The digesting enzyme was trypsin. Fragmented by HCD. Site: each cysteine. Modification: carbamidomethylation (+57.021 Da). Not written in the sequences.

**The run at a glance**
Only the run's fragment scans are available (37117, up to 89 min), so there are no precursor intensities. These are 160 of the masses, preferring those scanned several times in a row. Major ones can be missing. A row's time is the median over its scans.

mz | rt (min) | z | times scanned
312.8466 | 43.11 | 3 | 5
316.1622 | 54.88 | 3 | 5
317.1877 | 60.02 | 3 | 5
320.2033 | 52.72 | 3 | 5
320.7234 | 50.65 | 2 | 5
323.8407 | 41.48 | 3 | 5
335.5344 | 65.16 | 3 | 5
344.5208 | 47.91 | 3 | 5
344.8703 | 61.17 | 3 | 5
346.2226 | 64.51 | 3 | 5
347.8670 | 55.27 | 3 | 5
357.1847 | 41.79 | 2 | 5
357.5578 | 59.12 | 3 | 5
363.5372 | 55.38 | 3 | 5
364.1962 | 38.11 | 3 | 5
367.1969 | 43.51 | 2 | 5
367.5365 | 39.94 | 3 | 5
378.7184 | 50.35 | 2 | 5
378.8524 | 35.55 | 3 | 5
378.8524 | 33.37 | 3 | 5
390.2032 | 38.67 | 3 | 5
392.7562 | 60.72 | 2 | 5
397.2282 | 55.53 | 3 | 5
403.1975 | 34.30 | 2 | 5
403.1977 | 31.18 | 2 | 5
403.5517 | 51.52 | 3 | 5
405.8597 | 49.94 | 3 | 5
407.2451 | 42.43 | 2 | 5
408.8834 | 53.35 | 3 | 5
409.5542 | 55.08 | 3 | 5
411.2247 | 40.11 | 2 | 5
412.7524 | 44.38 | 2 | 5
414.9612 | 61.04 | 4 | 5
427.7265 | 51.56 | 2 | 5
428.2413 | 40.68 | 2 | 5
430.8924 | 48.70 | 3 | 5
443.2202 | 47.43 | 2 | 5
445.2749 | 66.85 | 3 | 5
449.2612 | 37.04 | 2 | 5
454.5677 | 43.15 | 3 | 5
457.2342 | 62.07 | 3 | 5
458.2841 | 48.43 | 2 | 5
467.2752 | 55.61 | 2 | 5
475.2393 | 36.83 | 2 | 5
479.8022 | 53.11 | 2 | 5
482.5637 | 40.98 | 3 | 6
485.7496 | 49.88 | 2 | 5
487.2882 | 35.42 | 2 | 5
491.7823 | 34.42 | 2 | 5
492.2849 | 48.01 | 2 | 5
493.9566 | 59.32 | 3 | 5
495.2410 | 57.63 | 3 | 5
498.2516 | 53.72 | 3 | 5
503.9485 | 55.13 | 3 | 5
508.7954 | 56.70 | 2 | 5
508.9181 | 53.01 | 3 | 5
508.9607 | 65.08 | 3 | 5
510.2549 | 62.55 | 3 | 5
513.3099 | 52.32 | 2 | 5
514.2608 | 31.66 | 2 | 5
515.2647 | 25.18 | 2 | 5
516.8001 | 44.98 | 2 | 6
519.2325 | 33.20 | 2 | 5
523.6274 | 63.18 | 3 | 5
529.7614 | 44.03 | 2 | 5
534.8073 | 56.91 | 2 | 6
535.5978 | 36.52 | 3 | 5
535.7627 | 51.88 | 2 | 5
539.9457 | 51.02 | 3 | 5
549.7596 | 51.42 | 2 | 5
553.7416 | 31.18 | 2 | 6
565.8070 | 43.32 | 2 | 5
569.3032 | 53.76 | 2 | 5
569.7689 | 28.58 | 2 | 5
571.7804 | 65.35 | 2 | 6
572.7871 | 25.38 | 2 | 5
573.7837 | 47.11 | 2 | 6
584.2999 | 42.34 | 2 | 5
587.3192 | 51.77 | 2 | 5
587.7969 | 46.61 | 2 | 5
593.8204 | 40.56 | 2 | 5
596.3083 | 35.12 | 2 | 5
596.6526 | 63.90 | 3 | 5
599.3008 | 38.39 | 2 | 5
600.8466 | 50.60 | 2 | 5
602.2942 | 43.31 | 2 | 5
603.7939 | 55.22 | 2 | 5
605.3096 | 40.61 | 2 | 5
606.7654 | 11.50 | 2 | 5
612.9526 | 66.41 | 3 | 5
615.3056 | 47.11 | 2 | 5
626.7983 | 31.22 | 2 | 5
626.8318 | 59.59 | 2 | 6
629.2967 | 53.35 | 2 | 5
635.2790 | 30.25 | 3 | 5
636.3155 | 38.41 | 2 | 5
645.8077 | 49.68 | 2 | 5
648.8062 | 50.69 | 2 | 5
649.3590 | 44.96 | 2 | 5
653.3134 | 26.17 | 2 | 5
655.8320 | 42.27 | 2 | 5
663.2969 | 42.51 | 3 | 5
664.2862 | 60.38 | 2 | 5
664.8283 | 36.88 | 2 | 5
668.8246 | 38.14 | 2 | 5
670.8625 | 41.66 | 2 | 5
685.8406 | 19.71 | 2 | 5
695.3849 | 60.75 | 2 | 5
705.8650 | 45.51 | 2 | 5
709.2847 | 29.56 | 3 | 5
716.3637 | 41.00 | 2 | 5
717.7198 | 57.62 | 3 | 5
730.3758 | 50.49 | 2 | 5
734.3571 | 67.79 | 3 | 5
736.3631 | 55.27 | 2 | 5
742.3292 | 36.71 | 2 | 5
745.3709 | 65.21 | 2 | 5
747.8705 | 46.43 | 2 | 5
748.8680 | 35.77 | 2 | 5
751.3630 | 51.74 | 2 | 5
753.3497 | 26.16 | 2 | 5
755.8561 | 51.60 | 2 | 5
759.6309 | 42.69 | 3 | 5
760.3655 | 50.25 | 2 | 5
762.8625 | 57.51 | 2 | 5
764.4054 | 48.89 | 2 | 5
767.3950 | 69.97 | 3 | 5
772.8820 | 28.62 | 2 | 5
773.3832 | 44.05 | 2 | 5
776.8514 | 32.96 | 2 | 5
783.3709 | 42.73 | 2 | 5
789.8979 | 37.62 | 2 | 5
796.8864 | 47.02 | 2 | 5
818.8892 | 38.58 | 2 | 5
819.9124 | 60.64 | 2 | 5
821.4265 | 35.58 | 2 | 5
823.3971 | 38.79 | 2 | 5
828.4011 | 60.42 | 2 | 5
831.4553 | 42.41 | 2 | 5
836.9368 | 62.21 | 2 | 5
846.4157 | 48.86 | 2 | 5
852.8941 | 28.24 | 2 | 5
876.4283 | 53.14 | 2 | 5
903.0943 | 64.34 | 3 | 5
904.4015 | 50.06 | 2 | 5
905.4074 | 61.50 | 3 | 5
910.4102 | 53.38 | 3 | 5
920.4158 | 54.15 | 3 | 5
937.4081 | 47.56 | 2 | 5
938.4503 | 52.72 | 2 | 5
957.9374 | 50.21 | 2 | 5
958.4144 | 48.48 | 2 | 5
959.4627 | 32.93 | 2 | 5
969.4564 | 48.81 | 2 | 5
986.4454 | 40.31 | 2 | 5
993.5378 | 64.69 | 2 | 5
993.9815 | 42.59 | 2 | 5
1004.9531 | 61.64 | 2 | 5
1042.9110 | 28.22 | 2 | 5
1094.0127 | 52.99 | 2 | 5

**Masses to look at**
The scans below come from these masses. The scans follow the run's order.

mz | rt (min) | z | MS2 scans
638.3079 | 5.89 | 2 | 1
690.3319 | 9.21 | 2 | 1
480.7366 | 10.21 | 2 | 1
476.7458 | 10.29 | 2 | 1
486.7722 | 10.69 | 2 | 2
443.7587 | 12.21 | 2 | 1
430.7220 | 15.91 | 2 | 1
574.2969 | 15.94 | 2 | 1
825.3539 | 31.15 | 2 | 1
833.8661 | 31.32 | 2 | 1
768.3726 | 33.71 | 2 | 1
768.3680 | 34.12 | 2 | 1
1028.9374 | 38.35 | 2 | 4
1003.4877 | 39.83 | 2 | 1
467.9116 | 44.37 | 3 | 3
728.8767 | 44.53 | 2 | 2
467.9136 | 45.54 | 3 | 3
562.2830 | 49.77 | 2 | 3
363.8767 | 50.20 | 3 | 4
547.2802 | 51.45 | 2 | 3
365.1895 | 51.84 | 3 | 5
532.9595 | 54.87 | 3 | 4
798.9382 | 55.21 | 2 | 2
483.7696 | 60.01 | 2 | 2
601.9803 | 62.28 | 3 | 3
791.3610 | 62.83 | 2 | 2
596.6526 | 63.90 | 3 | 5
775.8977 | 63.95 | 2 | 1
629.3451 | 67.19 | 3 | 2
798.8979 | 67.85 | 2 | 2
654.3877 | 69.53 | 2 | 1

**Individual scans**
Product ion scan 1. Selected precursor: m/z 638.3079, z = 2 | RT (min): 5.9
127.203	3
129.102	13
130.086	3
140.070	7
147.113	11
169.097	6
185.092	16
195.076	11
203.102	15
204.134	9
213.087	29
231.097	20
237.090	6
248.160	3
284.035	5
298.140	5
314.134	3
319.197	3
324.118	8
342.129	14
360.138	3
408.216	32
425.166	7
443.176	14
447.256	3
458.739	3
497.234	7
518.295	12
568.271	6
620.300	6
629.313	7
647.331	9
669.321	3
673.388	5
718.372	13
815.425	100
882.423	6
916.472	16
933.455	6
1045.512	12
Candidate: ETETPAEAQATK [99%]
Marked peaks: y(1) +K at 147.113 | y(2) +T at 248.160 | y(3) +A at 319.197 | y(4) +Q at 447.256 | y(5) +A at 518.295 | y(6) +E at 647.331 | y(7) +A at 718.372 | y(8) +P at 815.425 | y(8)++ at 408.216 | y(9) +T at 916.472 | y(9)++ at 458.739 | y(10) +E at 1045.512 | b(2) +ET at 231.097 | b(3) +E at 360.138 | y(1)-H2O at 129.102 | y(1)-NH3 at 130.086 | b(2)-H2O at 213.087 | b(3)-H2O at 342.129 | b(4)-H2O at 443.176 | a(2) at 203.102 | internal PA at 169.097 | internal PAE at 298.140 | internal PAEAQ at 497.234 | internal PAEAQA at 568.271

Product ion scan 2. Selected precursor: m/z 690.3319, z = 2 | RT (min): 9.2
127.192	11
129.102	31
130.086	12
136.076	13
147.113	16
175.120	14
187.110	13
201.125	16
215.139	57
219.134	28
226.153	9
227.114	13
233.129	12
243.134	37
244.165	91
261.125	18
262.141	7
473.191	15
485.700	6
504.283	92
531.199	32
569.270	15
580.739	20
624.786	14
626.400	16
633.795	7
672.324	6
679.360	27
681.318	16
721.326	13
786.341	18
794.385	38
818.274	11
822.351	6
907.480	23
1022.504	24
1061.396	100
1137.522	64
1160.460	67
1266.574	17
Candidate: LEDDLDTTSKDK [99%]
Marked peaks: y(1) +K at 147.113 | y(2) +D at 262.141 | y(6) at 679.360 | y(7) +D at 794.385 | y(8) +L at 907.480 | y(9) +D at 1022.504 | y(10) +D at 1137.522 | y(10)++ at 569.270 | y(11) +E at 1266.574 | y(11)++ at 633.795 | b(2) +LE at 243.134 | b(4) +DD at 473.191 | y(1)-H2O at 129.102 | y(1)-NH3 at 130.086 | y(11)-H2O++ at 624.786 | a(2) at 215.139 | p-H2O++ at 681.318

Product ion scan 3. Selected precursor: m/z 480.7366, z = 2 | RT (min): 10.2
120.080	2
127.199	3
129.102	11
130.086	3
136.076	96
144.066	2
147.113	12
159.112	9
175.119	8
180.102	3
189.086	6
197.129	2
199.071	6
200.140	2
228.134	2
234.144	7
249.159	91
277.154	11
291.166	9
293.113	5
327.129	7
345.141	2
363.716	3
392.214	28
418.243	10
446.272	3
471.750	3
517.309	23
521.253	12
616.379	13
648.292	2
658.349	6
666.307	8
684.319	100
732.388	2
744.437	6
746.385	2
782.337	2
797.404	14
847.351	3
Candidate: YIYETGSK [99%]
Marked peaks: y(1) +K at 147.113 | y(2) +S at 234.144 | y(3) +G at 291.166 | y(4) +T at 392.214 | y(5) +E at 521.253 | y(6) +Y at 684.319 | y(7) +I at 797.404 | b(2) +YI at 277.154 | y(1)-H2O at 129.102 | y(1)-NH3 at 130.086 | y(6)-H2O at 666.307 | a(2) at 249.159 | internal YE at 293.113 | Imm-Y at 136.076

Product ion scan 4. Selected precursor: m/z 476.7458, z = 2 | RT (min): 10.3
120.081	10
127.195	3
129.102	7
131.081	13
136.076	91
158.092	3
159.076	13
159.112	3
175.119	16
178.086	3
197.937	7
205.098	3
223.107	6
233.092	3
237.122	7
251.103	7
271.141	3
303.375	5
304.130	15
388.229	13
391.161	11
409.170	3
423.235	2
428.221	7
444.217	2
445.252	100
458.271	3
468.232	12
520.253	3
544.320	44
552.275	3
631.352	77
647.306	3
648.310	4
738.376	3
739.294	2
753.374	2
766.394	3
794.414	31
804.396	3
Candidate: GTYSVGGGVR [99%]
Marked peaks: y(1) +R at 175.119 | y(4) +GGV at 388.229 | y(5) +G at 445.252 | y(6) +V at 544.320 | y(7) +S at 631.352 | y(8) +Y at 794.414 | b(2) +GT at 159.076 | b(4) +YS at 409.170 | y(1)-NH3 at 158.092 | y(5)-NH3 at 428.221 | b(3)-H2O at 304.130 | b(4)-H2O at 391.161 | a(2) at 131.081 | p-NH3++ at 468.232 | internal YS-CO at 223.107 | internal YS-H2O at 233.092 | internal YS at 251.103 | internal VGGG at 271.141 | Imm-Y at 136.076

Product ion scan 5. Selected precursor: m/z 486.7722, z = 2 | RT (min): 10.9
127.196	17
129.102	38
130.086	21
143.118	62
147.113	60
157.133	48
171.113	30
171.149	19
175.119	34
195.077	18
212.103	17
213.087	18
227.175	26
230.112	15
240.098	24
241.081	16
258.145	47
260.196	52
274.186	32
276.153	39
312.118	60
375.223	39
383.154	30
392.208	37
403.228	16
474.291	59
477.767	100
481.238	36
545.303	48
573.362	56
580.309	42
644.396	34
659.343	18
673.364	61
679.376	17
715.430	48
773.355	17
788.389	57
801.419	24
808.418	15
Candidate: GLQQAAEVR isolated at M+1 [95%]
Marked peaks: y(1) +R at 175.119 | y(2) +V at 274.186 | y(3) +E at 403.228 | y(5) +AA at 545.303 | y(6) +Q at 673.364 | y(7) +Q at 801.419 | b(2) +GL at 171.113 | y(7)-H2O++ at 392.208 | b(5)-NH3 at 481.238 | a(2) at 143.118

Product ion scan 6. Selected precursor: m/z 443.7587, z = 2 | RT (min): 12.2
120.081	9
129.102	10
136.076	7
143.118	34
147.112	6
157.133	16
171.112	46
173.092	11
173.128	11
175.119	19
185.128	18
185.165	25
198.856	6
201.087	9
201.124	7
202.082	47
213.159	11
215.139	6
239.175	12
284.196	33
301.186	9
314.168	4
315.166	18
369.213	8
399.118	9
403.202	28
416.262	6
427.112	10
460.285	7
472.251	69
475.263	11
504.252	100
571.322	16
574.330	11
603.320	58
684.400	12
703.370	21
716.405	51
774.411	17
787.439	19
Candidate: VALVTGGNR [99%]
Marked peaks: y(1) +R at 175.119 | y(4) +GGN at 403.202 | y(5) +T at 504.252 | y(6) +V at 603.320 | y(7) +L at 716.405 | y(8) +A at 787.439 | b(2) +VA at 171.112 | b(3) +L at 284.196 | a(2) at 143.118 | internal AL-CO at 157.133 | internal VT-CO at 173.128 | internal AL at 185.128 | internal LV-CO at 185.165 | internal VT at 201.124 | internal LV at 213.159 | internal VTGG at 315.166

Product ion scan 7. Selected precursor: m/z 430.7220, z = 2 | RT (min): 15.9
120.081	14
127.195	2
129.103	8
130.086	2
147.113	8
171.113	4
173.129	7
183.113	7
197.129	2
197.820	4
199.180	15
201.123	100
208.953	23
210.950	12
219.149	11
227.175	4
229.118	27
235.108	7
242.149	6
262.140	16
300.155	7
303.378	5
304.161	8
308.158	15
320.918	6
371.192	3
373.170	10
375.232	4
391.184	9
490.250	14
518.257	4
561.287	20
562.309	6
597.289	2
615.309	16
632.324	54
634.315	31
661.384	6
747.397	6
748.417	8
Candidate: DLAAVEDK [99%]
Marked peaks: y(1) +K at 147.113 | y(2) +D at 262.140 | y(3) +E at 391.184 | y(4) +V at 490.250 | y(5) +A at 561.287 | y(6) +A at 632.324 | b(2) +DL at 229.118 | b(3) +A at 300.155 | b(4) +A at 371.192 | y(1)-H2O at 129.103 | y(1)-NH3 at 130.086 | y(3)-H2O at 373.170 | a(2) at 201.123 | internal AV at 171.113 | internal AAV at 242.149

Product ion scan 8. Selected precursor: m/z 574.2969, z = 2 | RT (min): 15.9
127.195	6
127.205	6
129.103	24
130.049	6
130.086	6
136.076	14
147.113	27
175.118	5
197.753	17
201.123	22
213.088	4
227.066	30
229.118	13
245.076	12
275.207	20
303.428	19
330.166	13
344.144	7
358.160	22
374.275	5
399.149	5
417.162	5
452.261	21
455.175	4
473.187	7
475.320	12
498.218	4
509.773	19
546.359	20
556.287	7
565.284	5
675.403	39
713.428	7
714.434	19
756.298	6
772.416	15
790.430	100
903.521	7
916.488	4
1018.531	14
Candidate: [+42.0106]-SDLDEATVKK [99%]
Marked peaks: y(1) +K at 147.113 | y(2) +K at 275.207 | y(3) +V at 374.275 | y(4) +T at 475.320 | y(5) +A at 546.359 | y(6) +E at 675.403 | y(7) +D at 790.430 | y(8) +L at 903.521 | y(8)++ at 452.261 | y(9) +D at 1018.531 | y(9)++ at 509.773 | b(1) +[+42.0106]-S at 130.049 | b(2) +D at 245.076 | b(3) +L at 358.160 | b(4) +D at 473.187 | y(1)-H2O at 129.103 | y(1)-NH3 at 130.086 | y(7)-H2O at 772.416 | b(2)-H2O at 227.066 | b(4)-H2O at 455.175 | b(7)-H2O at 756.298 | a(3) at 330.166 | p-H2O++ at 565.284 | internal TV at 201.123 | internal DL at 229.118 | internal DLD at 344.144 | internal DEAT at 417.162

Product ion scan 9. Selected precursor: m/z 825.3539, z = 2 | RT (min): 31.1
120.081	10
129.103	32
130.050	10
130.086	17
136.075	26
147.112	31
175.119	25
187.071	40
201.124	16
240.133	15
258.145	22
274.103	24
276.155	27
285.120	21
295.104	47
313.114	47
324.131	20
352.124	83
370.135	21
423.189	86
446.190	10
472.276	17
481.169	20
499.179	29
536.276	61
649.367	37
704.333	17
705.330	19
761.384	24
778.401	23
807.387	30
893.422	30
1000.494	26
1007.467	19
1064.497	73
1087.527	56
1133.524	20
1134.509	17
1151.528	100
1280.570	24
Candidate: [-17.0265]-QGGSGESGNDELLM[+15.9949]EK [99%]
Marked peaks: y(1) +K at 147.112 | y(2) +E at 276.155 | y(3) +M[+15.9949] at 423.189 | y(4) +L at 536.276 | y(5) +L at 649.367 | y(6) +E at 778.401 | y(7) +D at 893.422 | y(8) +N at 1007.467 | y(9) +G at 1064.497 | y(10) +S at 1151.528 | y(11) +E at 1280.570 | b(4) at 313.114 | b(5) +G at 370.135 | b(6) +E at 499.179 | y(1)-H2O at 129.103 | y(1)-NH3 at 130.086 | y(2)-H2O at 258.145 | y(4)-CH4SO at 472.276 | y(6)-NH3 at 761.384 | y(9)-CH4SO at 1000.494 | y(10)-CH4SO at 1087.527 | y(10)-H2O at 1133.524 | y(10)-NH3 at 1134.509 | b(4)-H2O at 295.104 | b(5)-H2O at 352.124 | b(6)-H2O at 481.169 | a(4) at 285.120 | internal GE at 187.071 | internal SGE at 274.103

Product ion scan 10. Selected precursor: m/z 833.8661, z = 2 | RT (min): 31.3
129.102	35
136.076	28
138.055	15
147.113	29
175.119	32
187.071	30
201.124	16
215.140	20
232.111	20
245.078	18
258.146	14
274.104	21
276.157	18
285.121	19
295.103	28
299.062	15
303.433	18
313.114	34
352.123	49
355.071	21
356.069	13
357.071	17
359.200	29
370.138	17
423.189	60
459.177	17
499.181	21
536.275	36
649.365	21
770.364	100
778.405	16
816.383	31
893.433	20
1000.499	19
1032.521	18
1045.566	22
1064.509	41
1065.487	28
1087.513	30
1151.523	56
Relative to scan 9, this peptide measures about 17.02 Da heavier. Recurring here: that scan's y(2), y(3), y(4), y(5), y(6), y(7), y(9) and y(10).
Candidate: QGGSGESGNDELLM[+15.9949]EK [99%]
Marked peaks: y(1) +K at 147.113 | y(2) +E at 276.157 | y(3) +M[+15.9949] at 423.189 | y(4) +L at 536.275 | y(5) +L at 649.365 | y(6) +E at 778.405 | y(7) +D at 893.433 | y(9) +GN at 1064.509 | y(10) +S at 1151.523 | y(1)-H2O at 129.102 | y(2)-H2O at 258.146 | y(9)-CH4SO at 1000.499 | b(4)-NH3 at 313.114 | b(5)-NH3 at 370.138 | b(6)-NH3 at 499.181 | internal SGE at 274.104

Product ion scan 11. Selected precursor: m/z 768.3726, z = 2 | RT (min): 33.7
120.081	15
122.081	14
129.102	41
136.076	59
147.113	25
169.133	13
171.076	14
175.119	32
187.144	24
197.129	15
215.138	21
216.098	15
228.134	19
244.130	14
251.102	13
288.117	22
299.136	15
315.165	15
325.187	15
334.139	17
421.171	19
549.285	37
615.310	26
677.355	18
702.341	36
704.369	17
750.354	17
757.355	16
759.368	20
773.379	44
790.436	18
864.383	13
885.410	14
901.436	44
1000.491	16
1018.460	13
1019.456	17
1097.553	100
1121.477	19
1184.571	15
Candidate: YSTSPVQASPDEVR [99%]
Marked peaks: y(1) +R at 175.119 | y(5) at 615.310 | y(6) +S at 702.341 | y(7) +A at 773.379 | y(8) +Q at 901.436 | y(10) +PV at 1097.553 | y(10)++ at 549.285 | b(2) +YS at 251.102 | b(3)-H2O at 334.139 | b(4)-H2O at 421.171 | p-H2O++ at 759.368 | internal PV-CO at 169.133 | internal PV at 197.129 | internal VQ at 228.134 | internal PVQ at 325.187 | Imm-Y at 136.076

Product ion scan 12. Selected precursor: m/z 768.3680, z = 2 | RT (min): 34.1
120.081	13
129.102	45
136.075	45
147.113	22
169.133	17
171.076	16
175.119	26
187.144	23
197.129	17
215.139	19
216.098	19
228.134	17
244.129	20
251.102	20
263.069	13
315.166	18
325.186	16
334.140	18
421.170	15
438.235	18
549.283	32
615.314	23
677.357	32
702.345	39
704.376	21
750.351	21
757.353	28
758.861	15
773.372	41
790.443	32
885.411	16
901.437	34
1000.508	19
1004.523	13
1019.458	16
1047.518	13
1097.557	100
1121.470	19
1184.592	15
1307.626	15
Same precursor as scan 11 and at about the same time. Recurring here: scan 11's b(2), y(1), y(5), y(6), y(7), y(8), y(10) and y(10)++.
Candidate: YSTSPVQASPDEVR [99%]
Marked peaks: y(1) +R at 175.119 | y(5) at 615.314 | y(6) +S at 702.345 | y(7) +A at 773.372 | y(8) +Q at 901.437 | y(9) +V at 1000.508 | y(10) +P at 1097.557 | y(10)++ at 549.283 | y(11) +S at 1184.592 | b(2) +YS at 251.102 | b(3)-H2O at 334.140 | b(4)-H2O at 421.170 | internal PV-CO at 169.133 | internal PV at 197.129 | internal VQ at 228.134 | internal PVQ at 325.186 | Imm-Y at 136.075

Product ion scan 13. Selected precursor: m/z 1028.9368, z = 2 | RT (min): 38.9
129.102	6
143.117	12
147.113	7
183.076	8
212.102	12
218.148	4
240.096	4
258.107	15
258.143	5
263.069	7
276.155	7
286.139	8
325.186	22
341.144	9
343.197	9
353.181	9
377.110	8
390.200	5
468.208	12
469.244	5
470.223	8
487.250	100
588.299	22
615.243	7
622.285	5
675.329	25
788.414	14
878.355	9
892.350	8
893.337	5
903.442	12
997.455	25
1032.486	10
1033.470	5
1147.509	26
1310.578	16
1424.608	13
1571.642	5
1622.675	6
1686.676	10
Candidate: EAGIDM[+15.9949]NYDEDLSTPNEK [99%]
Marked peaks: y(1) +K at 147.113 | y(2) +E at 276.155 | y(3) +N at 390.200 | y(4) +P at 487.250 | y(5) +T at 588.299 | y(6) +S at 675.329 | y(7) +L at 788.414 | y(8) +D at 903.442 | y(9) +E at 1032.486 | y(10) +D at 1147.509 | y(11) +Y at 1310.578 | y(12) +N at 1424.608 | y(13) +M[+15.9949] at 1571.642 | y(14) +D at 1686.676 | b(3) +EAG at 258.107 | y(1)-H2O at 129.102 | y(2)-H2O at 258.143 | y(4)-H2O at 469.244 | y(4)-NH3 at 470.223 | y(14)-CH4SO at 1622.675 | b(2)-H2O at 183.076 | b(3)-H2O at 240.096 | b(4)-H2O at 353.181 | b(5)-H2O at 468.208 | b(6)-H2O at 615.243 | b(8)-H2O at 892.350 | b(8)-NH3 at 893.337 | internal PN at 212.102 | internal DM[+15.9949] at 263.069 | internal GID at 286.139 | internal PNE at 341.144 | internal DM[+15.9949]N at 377.110

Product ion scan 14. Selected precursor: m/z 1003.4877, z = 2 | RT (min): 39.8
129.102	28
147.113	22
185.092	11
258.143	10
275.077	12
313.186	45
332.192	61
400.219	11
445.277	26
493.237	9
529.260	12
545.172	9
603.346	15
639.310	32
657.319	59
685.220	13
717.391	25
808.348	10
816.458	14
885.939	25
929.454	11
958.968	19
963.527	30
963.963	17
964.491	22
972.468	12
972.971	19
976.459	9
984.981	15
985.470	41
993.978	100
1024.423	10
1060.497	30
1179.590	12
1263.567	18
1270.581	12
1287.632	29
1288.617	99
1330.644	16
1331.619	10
Candidate: no reliable match

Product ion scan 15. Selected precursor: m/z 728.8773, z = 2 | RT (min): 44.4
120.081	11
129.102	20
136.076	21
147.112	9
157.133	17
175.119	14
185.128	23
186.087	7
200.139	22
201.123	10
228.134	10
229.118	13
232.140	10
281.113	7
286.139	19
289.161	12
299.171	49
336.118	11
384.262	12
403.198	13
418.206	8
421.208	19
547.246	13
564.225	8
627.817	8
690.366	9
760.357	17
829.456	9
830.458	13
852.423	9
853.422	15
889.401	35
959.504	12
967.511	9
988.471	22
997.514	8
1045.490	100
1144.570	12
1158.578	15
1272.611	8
Candidate: LANIGVENVEENR [99%]
Marked peaks: y(1) +R at 175.119 | y(2) +N at 289.161 | y(3) +E at 418.206 | y(4) +E at 547.246 | y(6) +NV at 760.357 | y(7) +E at 889.401 | y(8) +V at 988.471 | y(9) +G at 1045.490 | y(10) +I at 1158.578 | y(11) +N at 1272.611 | b(2) +LA at 185.128 | b(3) +N at 299.171 | a(2) at 157.133 | internal AN at 186.087 | internal NI-CO at 200.139 | internal VE-CO at 201.123 | internal NI at 228.134 | internal VE at 229.118 | internal GVE at 286.139

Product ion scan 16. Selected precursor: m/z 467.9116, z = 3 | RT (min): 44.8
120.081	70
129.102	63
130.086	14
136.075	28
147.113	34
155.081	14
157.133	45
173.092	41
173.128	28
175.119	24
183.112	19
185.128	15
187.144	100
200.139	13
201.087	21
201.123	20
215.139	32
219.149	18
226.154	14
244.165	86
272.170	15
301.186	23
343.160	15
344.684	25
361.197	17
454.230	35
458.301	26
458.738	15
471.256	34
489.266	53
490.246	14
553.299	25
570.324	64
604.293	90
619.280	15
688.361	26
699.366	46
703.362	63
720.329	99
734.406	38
Candidate: KVENVEVDGSTPK [99%]
Marked peaks: y(1) +K at 147.113 | y(2) +P at 244.165 | y(5) +GST at 489.266 | y(6) +D at 604.293 | y(7) +V at 703.362 | b(4) at 471.256 | b(5) +V at 570.324 | b(6) +E at 699.366 | y(1)-H2O at 129.102 | y(1)-NH3 at 130.086 | y(2)-H2O at 226.154 | b(4)-NH3 at 454.230 | b(5)-NH3 at 553.299 | internal VEN at 343.160

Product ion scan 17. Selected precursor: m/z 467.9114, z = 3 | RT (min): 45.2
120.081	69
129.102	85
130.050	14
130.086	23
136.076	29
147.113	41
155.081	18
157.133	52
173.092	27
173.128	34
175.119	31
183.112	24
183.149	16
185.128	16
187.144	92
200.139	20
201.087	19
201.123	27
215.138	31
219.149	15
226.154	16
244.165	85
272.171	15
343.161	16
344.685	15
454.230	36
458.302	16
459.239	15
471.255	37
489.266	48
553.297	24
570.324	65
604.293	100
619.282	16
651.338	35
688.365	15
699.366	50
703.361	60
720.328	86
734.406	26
The same precursor as scan 16 and at about the same time. The peaks in common include that scan's b(4), b(5), b(6), y(1), y(2), y(5), y(6) and y(7).
Candidate: KVENVEVDGSTPK [99%]
Marked peaks: y(1) +K at 147.113 | y(2) +P at 244.165 | y(5) +GST at 489.266 | y(6) +D at 604.293 | y(7) +V at 703.361 | b(4) at 471.255 | b(5) +V at 570.324 | b(6) +E at 699.366 | y(1)-H2O at 129.102 | y(1)-NH3 at 130.086 | y(2)-H2O at 226.154 | b(4)-NH3 at 454.230 | b(5)-NH3 at 553.297 | internal VEN at 343.161

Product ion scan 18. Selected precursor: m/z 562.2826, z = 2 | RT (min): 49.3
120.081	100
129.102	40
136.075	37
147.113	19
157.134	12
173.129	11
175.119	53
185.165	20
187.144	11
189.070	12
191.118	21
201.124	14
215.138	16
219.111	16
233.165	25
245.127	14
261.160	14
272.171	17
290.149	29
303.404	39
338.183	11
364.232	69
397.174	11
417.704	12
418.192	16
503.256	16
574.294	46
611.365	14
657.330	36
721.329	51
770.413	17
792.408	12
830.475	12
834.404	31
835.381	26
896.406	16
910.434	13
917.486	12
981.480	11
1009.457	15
Candidate: AAFLM[+15.9949]ANVDR [99%]
Marked peaks: y(1) +R at 175.119 | y(4) +NVD at 503.256 | y(5) +A at 574.294 | y(6) +M[+15.9949] at 721.329 | y(7)++ +L at 417.704 | y(8) +F at 981.480 | b(3) +AAF at 290.149 | b(8) at 834.404 | y(6)-CH4SO at 657.330 | y(7)-CH4SO at 770.413 | y(8)-CH4SO at 917.486 | Imm-F at 120.081

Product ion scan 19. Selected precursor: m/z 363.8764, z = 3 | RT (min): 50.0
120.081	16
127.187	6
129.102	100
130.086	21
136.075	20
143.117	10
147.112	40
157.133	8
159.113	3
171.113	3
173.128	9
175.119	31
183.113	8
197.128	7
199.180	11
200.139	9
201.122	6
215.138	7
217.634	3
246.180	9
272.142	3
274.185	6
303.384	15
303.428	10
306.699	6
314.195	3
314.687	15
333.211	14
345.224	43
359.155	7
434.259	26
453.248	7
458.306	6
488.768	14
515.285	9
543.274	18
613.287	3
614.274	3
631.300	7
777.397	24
Candidate: LAKDDITSVK [99%]
Marked peaks: y(1) +K at 147.112 | y(2) +V at 246.180 | y(3) +S at 333.211 | y(4) +T at 434.259 | y(4)++ at 217.634 | y(7) +DDI at 777.397 | y(8)++ +K at 453.248 | y(9)++ +A at 488.768 | b(5) at 543.274 | b(5)++ at 272.142 | y(1)-H2O at 129.102 | y(1)-NH3 at 130.086 | a(2) at 157.133 | a(5) at 515.285 | internal KDD at 359.155

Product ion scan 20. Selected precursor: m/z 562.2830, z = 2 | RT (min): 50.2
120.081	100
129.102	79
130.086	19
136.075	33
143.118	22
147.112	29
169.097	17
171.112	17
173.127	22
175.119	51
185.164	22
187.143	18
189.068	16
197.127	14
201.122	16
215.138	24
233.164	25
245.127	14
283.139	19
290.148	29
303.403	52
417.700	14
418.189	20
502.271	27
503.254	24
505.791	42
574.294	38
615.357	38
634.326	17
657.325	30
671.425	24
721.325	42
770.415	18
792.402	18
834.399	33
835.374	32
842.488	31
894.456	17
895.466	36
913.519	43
Same precursor as scan 18. Recurring here: that scan's b(3), y(1), y(4), y(5) and y(6).
Candidate: AAFLM[+15.9949]ANVDR [99%]
Marked peaks: y(1) +R at 175.119 | y(4) +NVD at 503.254 | y(5) +A at 574.294 | y(6) +M[+15.9949] at 721.325 | y(7) +L at 834.399 | b(3) +AAF at 290.148 | y(6)-CH4SO at 657.325 | y(7)-CH4SO at 770.415 | Imm-F at 120.081

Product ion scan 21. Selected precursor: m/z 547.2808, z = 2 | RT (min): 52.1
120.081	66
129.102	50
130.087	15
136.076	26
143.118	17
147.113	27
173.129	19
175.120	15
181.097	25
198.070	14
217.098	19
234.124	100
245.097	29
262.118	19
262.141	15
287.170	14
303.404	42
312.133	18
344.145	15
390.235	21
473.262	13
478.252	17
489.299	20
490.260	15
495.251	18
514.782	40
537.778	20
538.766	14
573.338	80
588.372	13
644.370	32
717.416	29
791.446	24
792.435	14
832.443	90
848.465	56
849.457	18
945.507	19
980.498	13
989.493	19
Candidate: NFDEVVKDK [99%]
Marked peaks: y(1) +K at 147.113 | y(2) +D at 262.141 | y(3) +K at 390.235 | y(4) +V at 489.299 | y(5) +V at 588.372 | y(6) +E at 717.416 | y(7) +D at 832.443 | y(8)++ +F at 490.260 | b(2) +NF at 262.118 | y(1)-H2O at 129.102 | y(1)-NH3 at 130.087 | a(2) at 234.124 | p-NH3++ at 538.766 | internal DEV at 344.145 | Imm-F at 120.081

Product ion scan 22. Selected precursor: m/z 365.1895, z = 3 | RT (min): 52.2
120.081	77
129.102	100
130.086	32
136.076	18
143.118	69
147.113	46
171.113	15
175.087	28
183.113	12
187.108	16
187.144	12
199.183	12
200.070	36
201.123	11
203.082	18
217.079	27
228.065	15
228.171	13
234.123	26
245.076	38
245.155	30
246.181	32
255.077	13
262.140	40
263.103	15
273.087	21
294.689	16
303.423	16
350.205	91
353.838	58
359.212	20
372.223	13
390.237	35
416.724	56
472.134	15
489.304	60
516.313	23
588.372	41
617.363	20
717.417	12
Same neutral mass as scan 21, in a different charge state and at about the same time. The peaks in common include scan 21's y(1), y(2), y(3), y(4), y(5) and y(6).
Candidate: NFDEVVKDK [99%]
Marked peaks: y(1) +K at 147.113 | y(2) +D at 262.140 | y(3) +K at 390.237 | y(4) +V at 489.304 | y(4)++ at 245.155 | y(5) +V at 588.372 | y(5)++ at 294.689 | y(6) +E at 717.417 | y(6)++ at 359.212 | y(7)++ +D at 416.724 | y(1)-H2O at 129.102 | y(1)-NH3 at 130.086 | y(3)-H2O at 372.223 | y(3)-NH3++ at 187.108 | y(6)-H2O++ at 350.205 | a(2) at 234.123 | internal VK at 228.171 | internal DE at 245.076 | internal FD at 263.103 | Imm-F at 120.081

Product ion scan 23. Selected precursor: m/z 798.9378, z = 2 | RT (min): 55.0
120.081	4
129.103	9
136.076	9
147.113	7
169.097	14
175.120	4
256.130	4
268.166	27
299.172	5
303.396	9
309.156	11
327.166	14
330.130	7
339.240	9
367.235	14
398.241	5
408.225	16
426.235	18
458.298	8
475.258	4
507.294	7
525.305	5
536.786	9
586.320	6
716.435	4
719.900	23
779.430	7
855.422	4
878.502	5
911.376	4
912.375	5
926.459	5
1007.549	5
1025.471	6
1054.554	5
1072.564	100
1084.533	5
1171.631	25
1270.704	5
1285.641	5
Candidate: SAPAVVPSGDKIGEAAK [99%]
Marked peaks: y(1) +K at 147.113 | y(7) at 716.435 | y(11) at 1072.564 | y(11)++ at 536.786 | y(12) +V at 1171.631 | y(12)++ at 586.320 | y(13) +V at 1270.704 | y(15)++ +PA at 719.900 | b(3) +SAP at 256.130 | b(4) +A at 327.166 | b(5) +V at 426.235 | b(6) +V at 525.305 | y(1)-H2O at 129.103 | y(11)-H2O at 1054.554 | b(4)-H2O at 309.156 | b(5)-H2O at 408.225 | b(6)-H2O at 507.294 | a(4) at 299.172 | a(5) at 398.241 | internal AP at 169.097 | internal PAV at 268.166 | internal PAVV at 367.235

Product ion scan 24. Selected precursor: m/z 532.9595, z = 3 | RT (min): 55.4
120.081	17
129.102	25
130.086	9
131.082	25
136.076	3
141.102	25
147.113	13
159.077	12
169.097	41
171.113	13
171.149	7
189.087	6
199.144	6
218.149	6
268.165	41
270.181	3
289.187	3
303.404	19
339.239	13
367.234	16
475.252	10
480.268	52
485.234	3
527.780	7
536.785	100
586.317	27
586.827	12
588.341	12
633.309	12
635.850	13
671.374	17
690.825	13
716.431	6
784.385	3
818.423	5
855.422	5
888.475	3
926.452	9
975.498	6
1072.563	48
The same neutral mass as scan 23, at another charge and at about the same time. The peaks in common include that scan's y(1), y(7), y(11), y(11)++ and y(12)++.
Candidate: SAPAVVPSGDKIGEAAK [99%]
Marked peaks: y(1) +K at 147.113 | y(2) +A at 218.149 | y(3) +A at 289.187 | y(5) +GE at 475.252 | y(6) +I at 588.341 | y(7) +K at 716.431 | y(9) +GD at 888.475 | y(10) +S at 975.498 | y(11) +P at 1072.563 | y(11)++ at 536.785 | y(12)++ +V at 586.317 | y(13)++ +V at 635.850 | y(14)++ +A at 671.374 | y(15)+++ +P at 480.268 | b(2) +SA at 159.077 | y(1)-H2O at 129.102 | y(1)-NH3 at 130.086 | y(11)-H2O++ at 527.780 | a(2) at 131.082 | internal AP-CO at 141.102 | internal AP at 169.097 | internal AV at 171.113 | internal VV-CO at 171.149 | internal VV at 199.144 | internal PAV at 268.165 | internal AVV at 270.181 | internal PAVV at 367.234 | internal PSGDK at 485.234

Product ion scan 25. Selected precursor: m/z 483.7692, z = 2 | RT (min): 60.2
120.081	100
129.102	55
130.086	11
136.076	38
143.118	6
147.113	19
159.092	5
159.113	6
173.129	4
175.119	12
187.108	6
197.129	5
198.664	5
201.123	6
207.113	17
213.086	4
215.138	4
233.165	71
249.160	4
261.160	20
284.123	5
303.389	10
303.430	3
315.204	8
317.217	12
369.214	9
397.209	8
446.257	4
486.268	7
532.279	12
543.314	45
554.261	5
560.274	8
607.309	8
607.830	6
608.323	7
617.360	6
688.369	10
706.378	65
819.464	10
Candidate: FLYPEGIK [99%]
Marked peaks: y(1) +K at 147.113 | y(3) +GI at 317.217 | y(4) +E at 446.257 | y(5) +P at 543.314 | y(6) +Y at 706.378 | y(7) +L at 819.464 | b(2) +FL at 261.160 | y(1)-H2O at 129.102 | y(1)-NH3 at 130.086 | y(6)-H2O at 688.369 | a(2) at 233.165 | internal PEG at 284.123 | internal PEGI at 397.209 | Imm-F at 120.081 | Imm-Y at 136.076

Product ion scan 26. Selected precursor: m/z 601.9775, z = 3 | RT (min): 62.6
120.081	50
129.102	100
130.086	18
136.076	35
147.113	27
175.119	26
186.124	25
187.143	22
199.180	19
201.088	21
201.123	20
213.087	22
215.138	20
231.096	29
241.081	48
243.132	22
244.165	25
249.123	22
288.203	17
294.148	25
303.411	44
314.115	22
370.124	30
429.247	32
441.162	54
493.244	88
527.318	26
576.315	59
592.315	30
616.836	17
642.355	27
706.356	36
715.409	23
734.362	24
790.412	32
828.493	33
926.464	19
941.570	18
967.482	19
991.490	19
Candidate: EEEAIKLDGLNVAQM[+15.9949]K [90%]
Marked peaks: y(1) +K at 147.113 | y(2) +M[+15.9949] at 294.148 | y(4) +AQ at 493.244 | y(5) +V at 592.315 | y(6) +N at 706.356 | y(9) +DGL at 991.490 | y(11)++ +KL at 616.836 | y(1)-H2O at 129.102 | y(1)-NH3 at 130.086 | y(4)-CH4SO at 429.247 | y(6)-CH4SO at 642.355 | b(2)-H2O at 241.081 | b(3)-H2O at 370.124 | b(4)-H2O at 441.162 | b(9)-H2O at 967.482 | a(2) at 231.096

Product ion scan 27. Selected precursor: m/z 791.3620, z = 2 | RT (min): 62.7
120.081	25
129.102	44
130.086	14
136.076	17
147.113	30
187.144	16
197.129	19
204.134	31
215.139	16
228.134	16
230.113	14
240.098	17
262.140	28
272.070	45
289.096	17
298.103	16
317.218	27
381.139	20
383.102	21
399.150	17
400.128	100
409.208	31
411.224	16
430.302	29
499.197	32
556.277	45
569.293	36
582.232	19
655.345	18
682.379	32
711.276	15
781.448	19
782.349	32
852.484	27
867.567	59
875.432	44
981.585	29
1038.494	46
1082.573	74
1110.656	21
Candidate: QGETQYGYVFFDK [99%]
Marked peaks: y(1) +K at 147.113 | y(2) +D at 262.140 | y(3) +F at 409.208 | y(4) +F at 556.277 | y(5) +V at 655.345 | y(7) +GY at 875.432 | y(8) +Y at 1038.494 | y(1)-H2O at 129.102 | y(1)-NH3 at 130.086 | b(3)-NH3 at 298.103 | b(4)-NH3 at 399.150 | Imm-F at 120.081 | Imm-Y at 136.076
Another precursor seems to contribute: ITEQENPNLIILGK, charge 2, m/z 791.45; its peaks: y(2) at 204.134 | b(2) at 215.139 | y(3) at 317.218 | y(4) at 430.302 | y(8) at 867.567 | y(10) at 1110.656

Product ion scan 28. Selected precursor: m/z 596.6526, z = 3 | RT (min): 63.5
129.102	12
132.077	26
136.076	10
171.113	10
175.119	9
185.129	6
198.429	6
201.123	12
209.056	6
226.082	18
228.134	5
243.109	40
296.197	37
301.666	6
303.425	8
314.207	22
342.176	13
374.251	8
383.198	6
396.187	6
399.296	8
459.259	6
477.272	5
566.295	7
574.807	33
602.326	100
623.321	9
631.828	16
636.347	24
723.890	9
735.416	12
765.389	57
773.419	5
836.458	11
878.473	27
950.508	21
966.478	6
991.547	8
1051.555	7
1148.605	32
Candidate: NQVALNPTNTVFDAKR [99%]
Marked peaks: y(1) +R at 175.119 | y(3) +AK at 374.251 | y(5) +FD at 636.347 | y(6) +V at 735.416 | y(7) +T at 836.458 | y(8) +N at 950.508 | y(9) +T at 1051.555 | y(10) +P at 1148.605 | y(10)++ at 574.807 | y(11)++ +N at 631.828 | y(13)++ +AL at 723.890 | y(14)++ +V at 773.419 | b(2) +NQ at 243.109 | b(3) +V at 342.176 | y(10)-NH3++ at 566.295 | b(2)-NH3 at 226.082 | b(4)-NH3 at 396.187 | b(6)-NH3 at 623.321 | internal VA at 171.113 | internal AL at 185.129 | internal TV at 201.123 | internal QV at 228.134

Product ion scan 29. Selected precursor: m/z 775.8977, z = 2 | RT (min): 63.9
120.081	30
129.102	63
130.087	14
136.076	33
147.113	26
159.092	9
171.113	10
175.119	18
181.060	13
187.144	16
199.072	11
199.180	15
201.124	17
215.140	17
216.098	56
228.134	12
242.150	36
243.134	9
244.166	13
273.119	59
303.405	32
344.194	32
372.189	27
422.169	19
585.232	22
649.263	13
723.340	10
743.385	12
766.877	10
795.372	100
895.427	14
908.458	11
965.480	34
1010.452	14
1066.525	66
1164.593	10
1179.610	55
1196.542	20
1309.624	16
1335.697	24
Candidate: SQGVITGLPLYCDK [99%]
Marked peaks: y(1) +K at 147.113 | y(3) +CD at 422.169 | y(4) +Y at 585.232 | y(6) +PL at 795.372 | y(7) +L at 908.458 | y(8) +G at 965.480 | y(9) +T at 1066.525 | y(10) +I at 1179.610 | y(12) +GV at 1335.697 | b(2) +SQ at 216.098 | b(3) +G at 273.119 | b(4) +V at 372.189 | y(1)-H2O at 129.102 | y(1)-NH3 at 130.087 | b(2)-NH3 at 199.072 | a(4) at 344.194 | internal GL at 171.113 | internal IT-CO at 187.144 | internal IT at 215.140 | internal PLYCD at 649.263 | Imm-Y at 136.076

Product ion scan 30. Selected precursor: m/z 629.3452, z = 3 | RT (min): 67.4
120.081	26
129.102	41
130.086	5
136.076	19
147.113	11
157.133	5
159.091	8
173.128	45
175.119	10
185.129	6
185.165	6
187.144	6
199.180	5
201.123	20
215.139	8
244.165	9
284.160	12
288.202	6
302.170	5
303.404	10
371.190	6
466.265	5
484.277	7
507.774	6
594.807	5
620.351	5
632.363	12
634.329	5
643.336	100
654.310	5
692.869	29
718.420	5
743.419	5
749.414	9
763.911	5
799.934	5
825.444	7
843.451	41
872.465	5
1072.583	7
Candidate: TVSTLVPSSPGIDGRPFR [99%]
Marked peaks: y(1) +R at 175.119 | y(5) at 632.363 | y(9)++ at 507.774 | y(11)++ +SS at 594.807 | y(12)++ +P at 643.336 | y(13)++ +V at 692.869 | y(14)++ +L at 749.414 | y(15)++ +T at 799.934 | y(16)++ +S at 843.451 | b(2) +TV at 201.123 | b(9) at 872.465 | y(12)-H2O++ at 634.329 | b(4)-H2O at 371.190 | b(5)-H2O at 484.277 | a(2) at 173.128 | internal TL-CO at 187.144 | internal TL at 215.139 | internal VPS at 284.160 | internal STL at 302.170 | Imm-F at 120.081

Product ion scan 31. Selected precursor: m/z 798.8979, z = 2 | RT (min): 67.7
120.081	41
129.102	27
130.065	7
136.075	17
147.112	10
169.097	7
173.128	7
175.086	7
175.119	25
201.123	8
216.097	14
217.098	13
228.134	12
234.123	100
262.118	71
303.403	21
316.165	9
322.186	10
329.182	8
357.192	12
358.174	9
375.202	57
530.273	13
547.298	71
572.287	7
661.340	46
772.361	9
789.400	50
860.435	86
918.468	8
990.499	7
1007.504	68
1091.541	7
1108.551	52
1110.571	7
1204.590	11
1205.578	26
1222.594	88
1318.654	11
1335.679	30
Candidate: NFLNTFAQNPQFR [99%]
Marked peaks: y(1) +R at 175.119 | y(2) +F at 322.186 | y(4) +PQ at 547.298 | y(5) +N at 661.340 | y(6) +Q at 789.400 | y(7) +A at 860.435 | y(8) +F at 1007.504 | y(9) +T at 1108.551 | y(10) +N at 1222.594 | y(11) +L at 1335.679 | b(2) +NF at 262.118 | b(3) +L at 375.202 | y(4)-NH3 at 530.273 | y(10)-H2O at 1204.590 | y(10)-NH3 at 1205.578 | y(11)-NH3 at 1318.654 | b(3)-H2O at 357.192 | b(3)-NH3 at 358.174 | b(5)-H2O at 572.287 | a(2) at 234.123 | internal NT at 216.097 | internal LN at 228.134 | internal LNT at 329.182 | Imm-F at 120.081

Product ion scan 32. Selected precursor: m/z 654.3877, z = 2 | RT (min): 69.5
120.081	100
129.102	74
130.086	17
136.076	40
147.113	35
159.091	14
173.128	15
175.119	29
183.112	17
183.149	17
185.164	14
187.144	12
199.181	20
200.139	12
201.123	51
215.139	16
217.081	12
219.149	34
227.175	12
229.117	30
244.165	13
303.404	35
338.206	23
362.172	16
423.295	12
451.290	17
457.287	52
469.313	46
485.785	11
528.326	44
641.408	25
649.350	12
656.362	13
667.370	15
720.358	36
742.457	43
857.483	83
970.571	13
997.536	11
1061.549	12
Candidate: [-17.0265]-QLLIDTLAPGKR [99%]
Marked peaks: y(1) +R at 175.119 | y(4) +PGK at 457.287 | y(5) +A at 528.326 | y(6) +L at 641.408 | y(7) +T at 742.457 | y(8) +D at 857.483 | y(9) +I at 970.571 | y(9)++ at 485.785 | b(3) +[-17.0265]-QLL at 338.206 | b(4) +I at 451.290 | b(6) +DT at 667.370 | b(6)-H2O at 649.350 | a(4) at 423.295

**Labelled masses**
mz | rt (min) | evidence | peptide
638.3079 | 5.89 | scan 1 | ETETPAEAQATK
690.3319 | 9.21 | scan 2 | LEDDLDTTSKDK
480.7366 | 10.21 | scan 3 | YIYETGSK
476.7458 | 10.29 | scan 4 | GTYSVGGGVR
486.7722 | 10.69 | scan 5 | GLQQAAEVR isolated at M+1
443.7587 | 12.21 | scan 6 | VALVTGGNR
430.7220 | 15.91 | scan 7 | DLAAVEDK
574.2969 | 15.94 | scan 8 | [+42.0106]-SDLDEATVKK
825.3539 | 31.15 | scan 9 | [-17.0265]-QGGSGESGNDELLM[+15.9949]EK
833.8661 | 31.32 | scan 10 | QGGSGESGNDELLM[+15.9949]EK
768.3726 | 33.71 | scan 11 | YSTSPVQASPDEVR
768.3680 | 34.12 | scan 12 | YSTSPVQASPDEVR
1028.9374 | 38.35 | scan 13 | EAGIDM[+15.9949]NYDEDLSTPNEK
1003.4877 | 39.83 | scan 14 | unlabelled
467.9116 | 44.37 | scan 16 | KVENVEVDGSTPK
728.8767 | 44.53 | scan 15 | LANIGVENVEENR
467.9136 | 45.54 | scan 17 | KVENVEVDGSTPK
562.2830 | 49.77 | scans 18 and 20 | AAFLM[+15.9949]ANVDR
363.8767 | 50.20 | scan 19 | LAKDDITSVK
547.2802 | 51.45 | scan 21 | NFDEVVKDK
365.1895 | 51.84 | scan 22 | NFDEVVKDK
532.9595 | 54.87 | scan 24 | SAPAVVPSGDKIGEAAK
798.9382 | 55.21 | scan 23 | SAPAVVPSGDKIGEAAK
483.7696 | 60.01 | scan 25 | FLYPEGIK
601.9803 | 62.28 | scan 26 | EEEAIKLDGLNVAQM[+15.9949]K
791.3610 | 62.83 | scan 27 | QGETQYGYVFFDK
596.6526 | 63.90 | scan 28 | NQVALNPTNTVFDAKR
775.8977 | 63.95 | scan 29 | SQGVITGLPLYCDK
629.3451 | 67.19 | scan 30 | TVSTLVPSSPGIDGRPFR
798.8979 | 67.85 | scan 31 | NFLNTFAQNPQFR
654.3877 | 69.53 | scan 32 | [-17.0265]-QLLIDTLAPGKR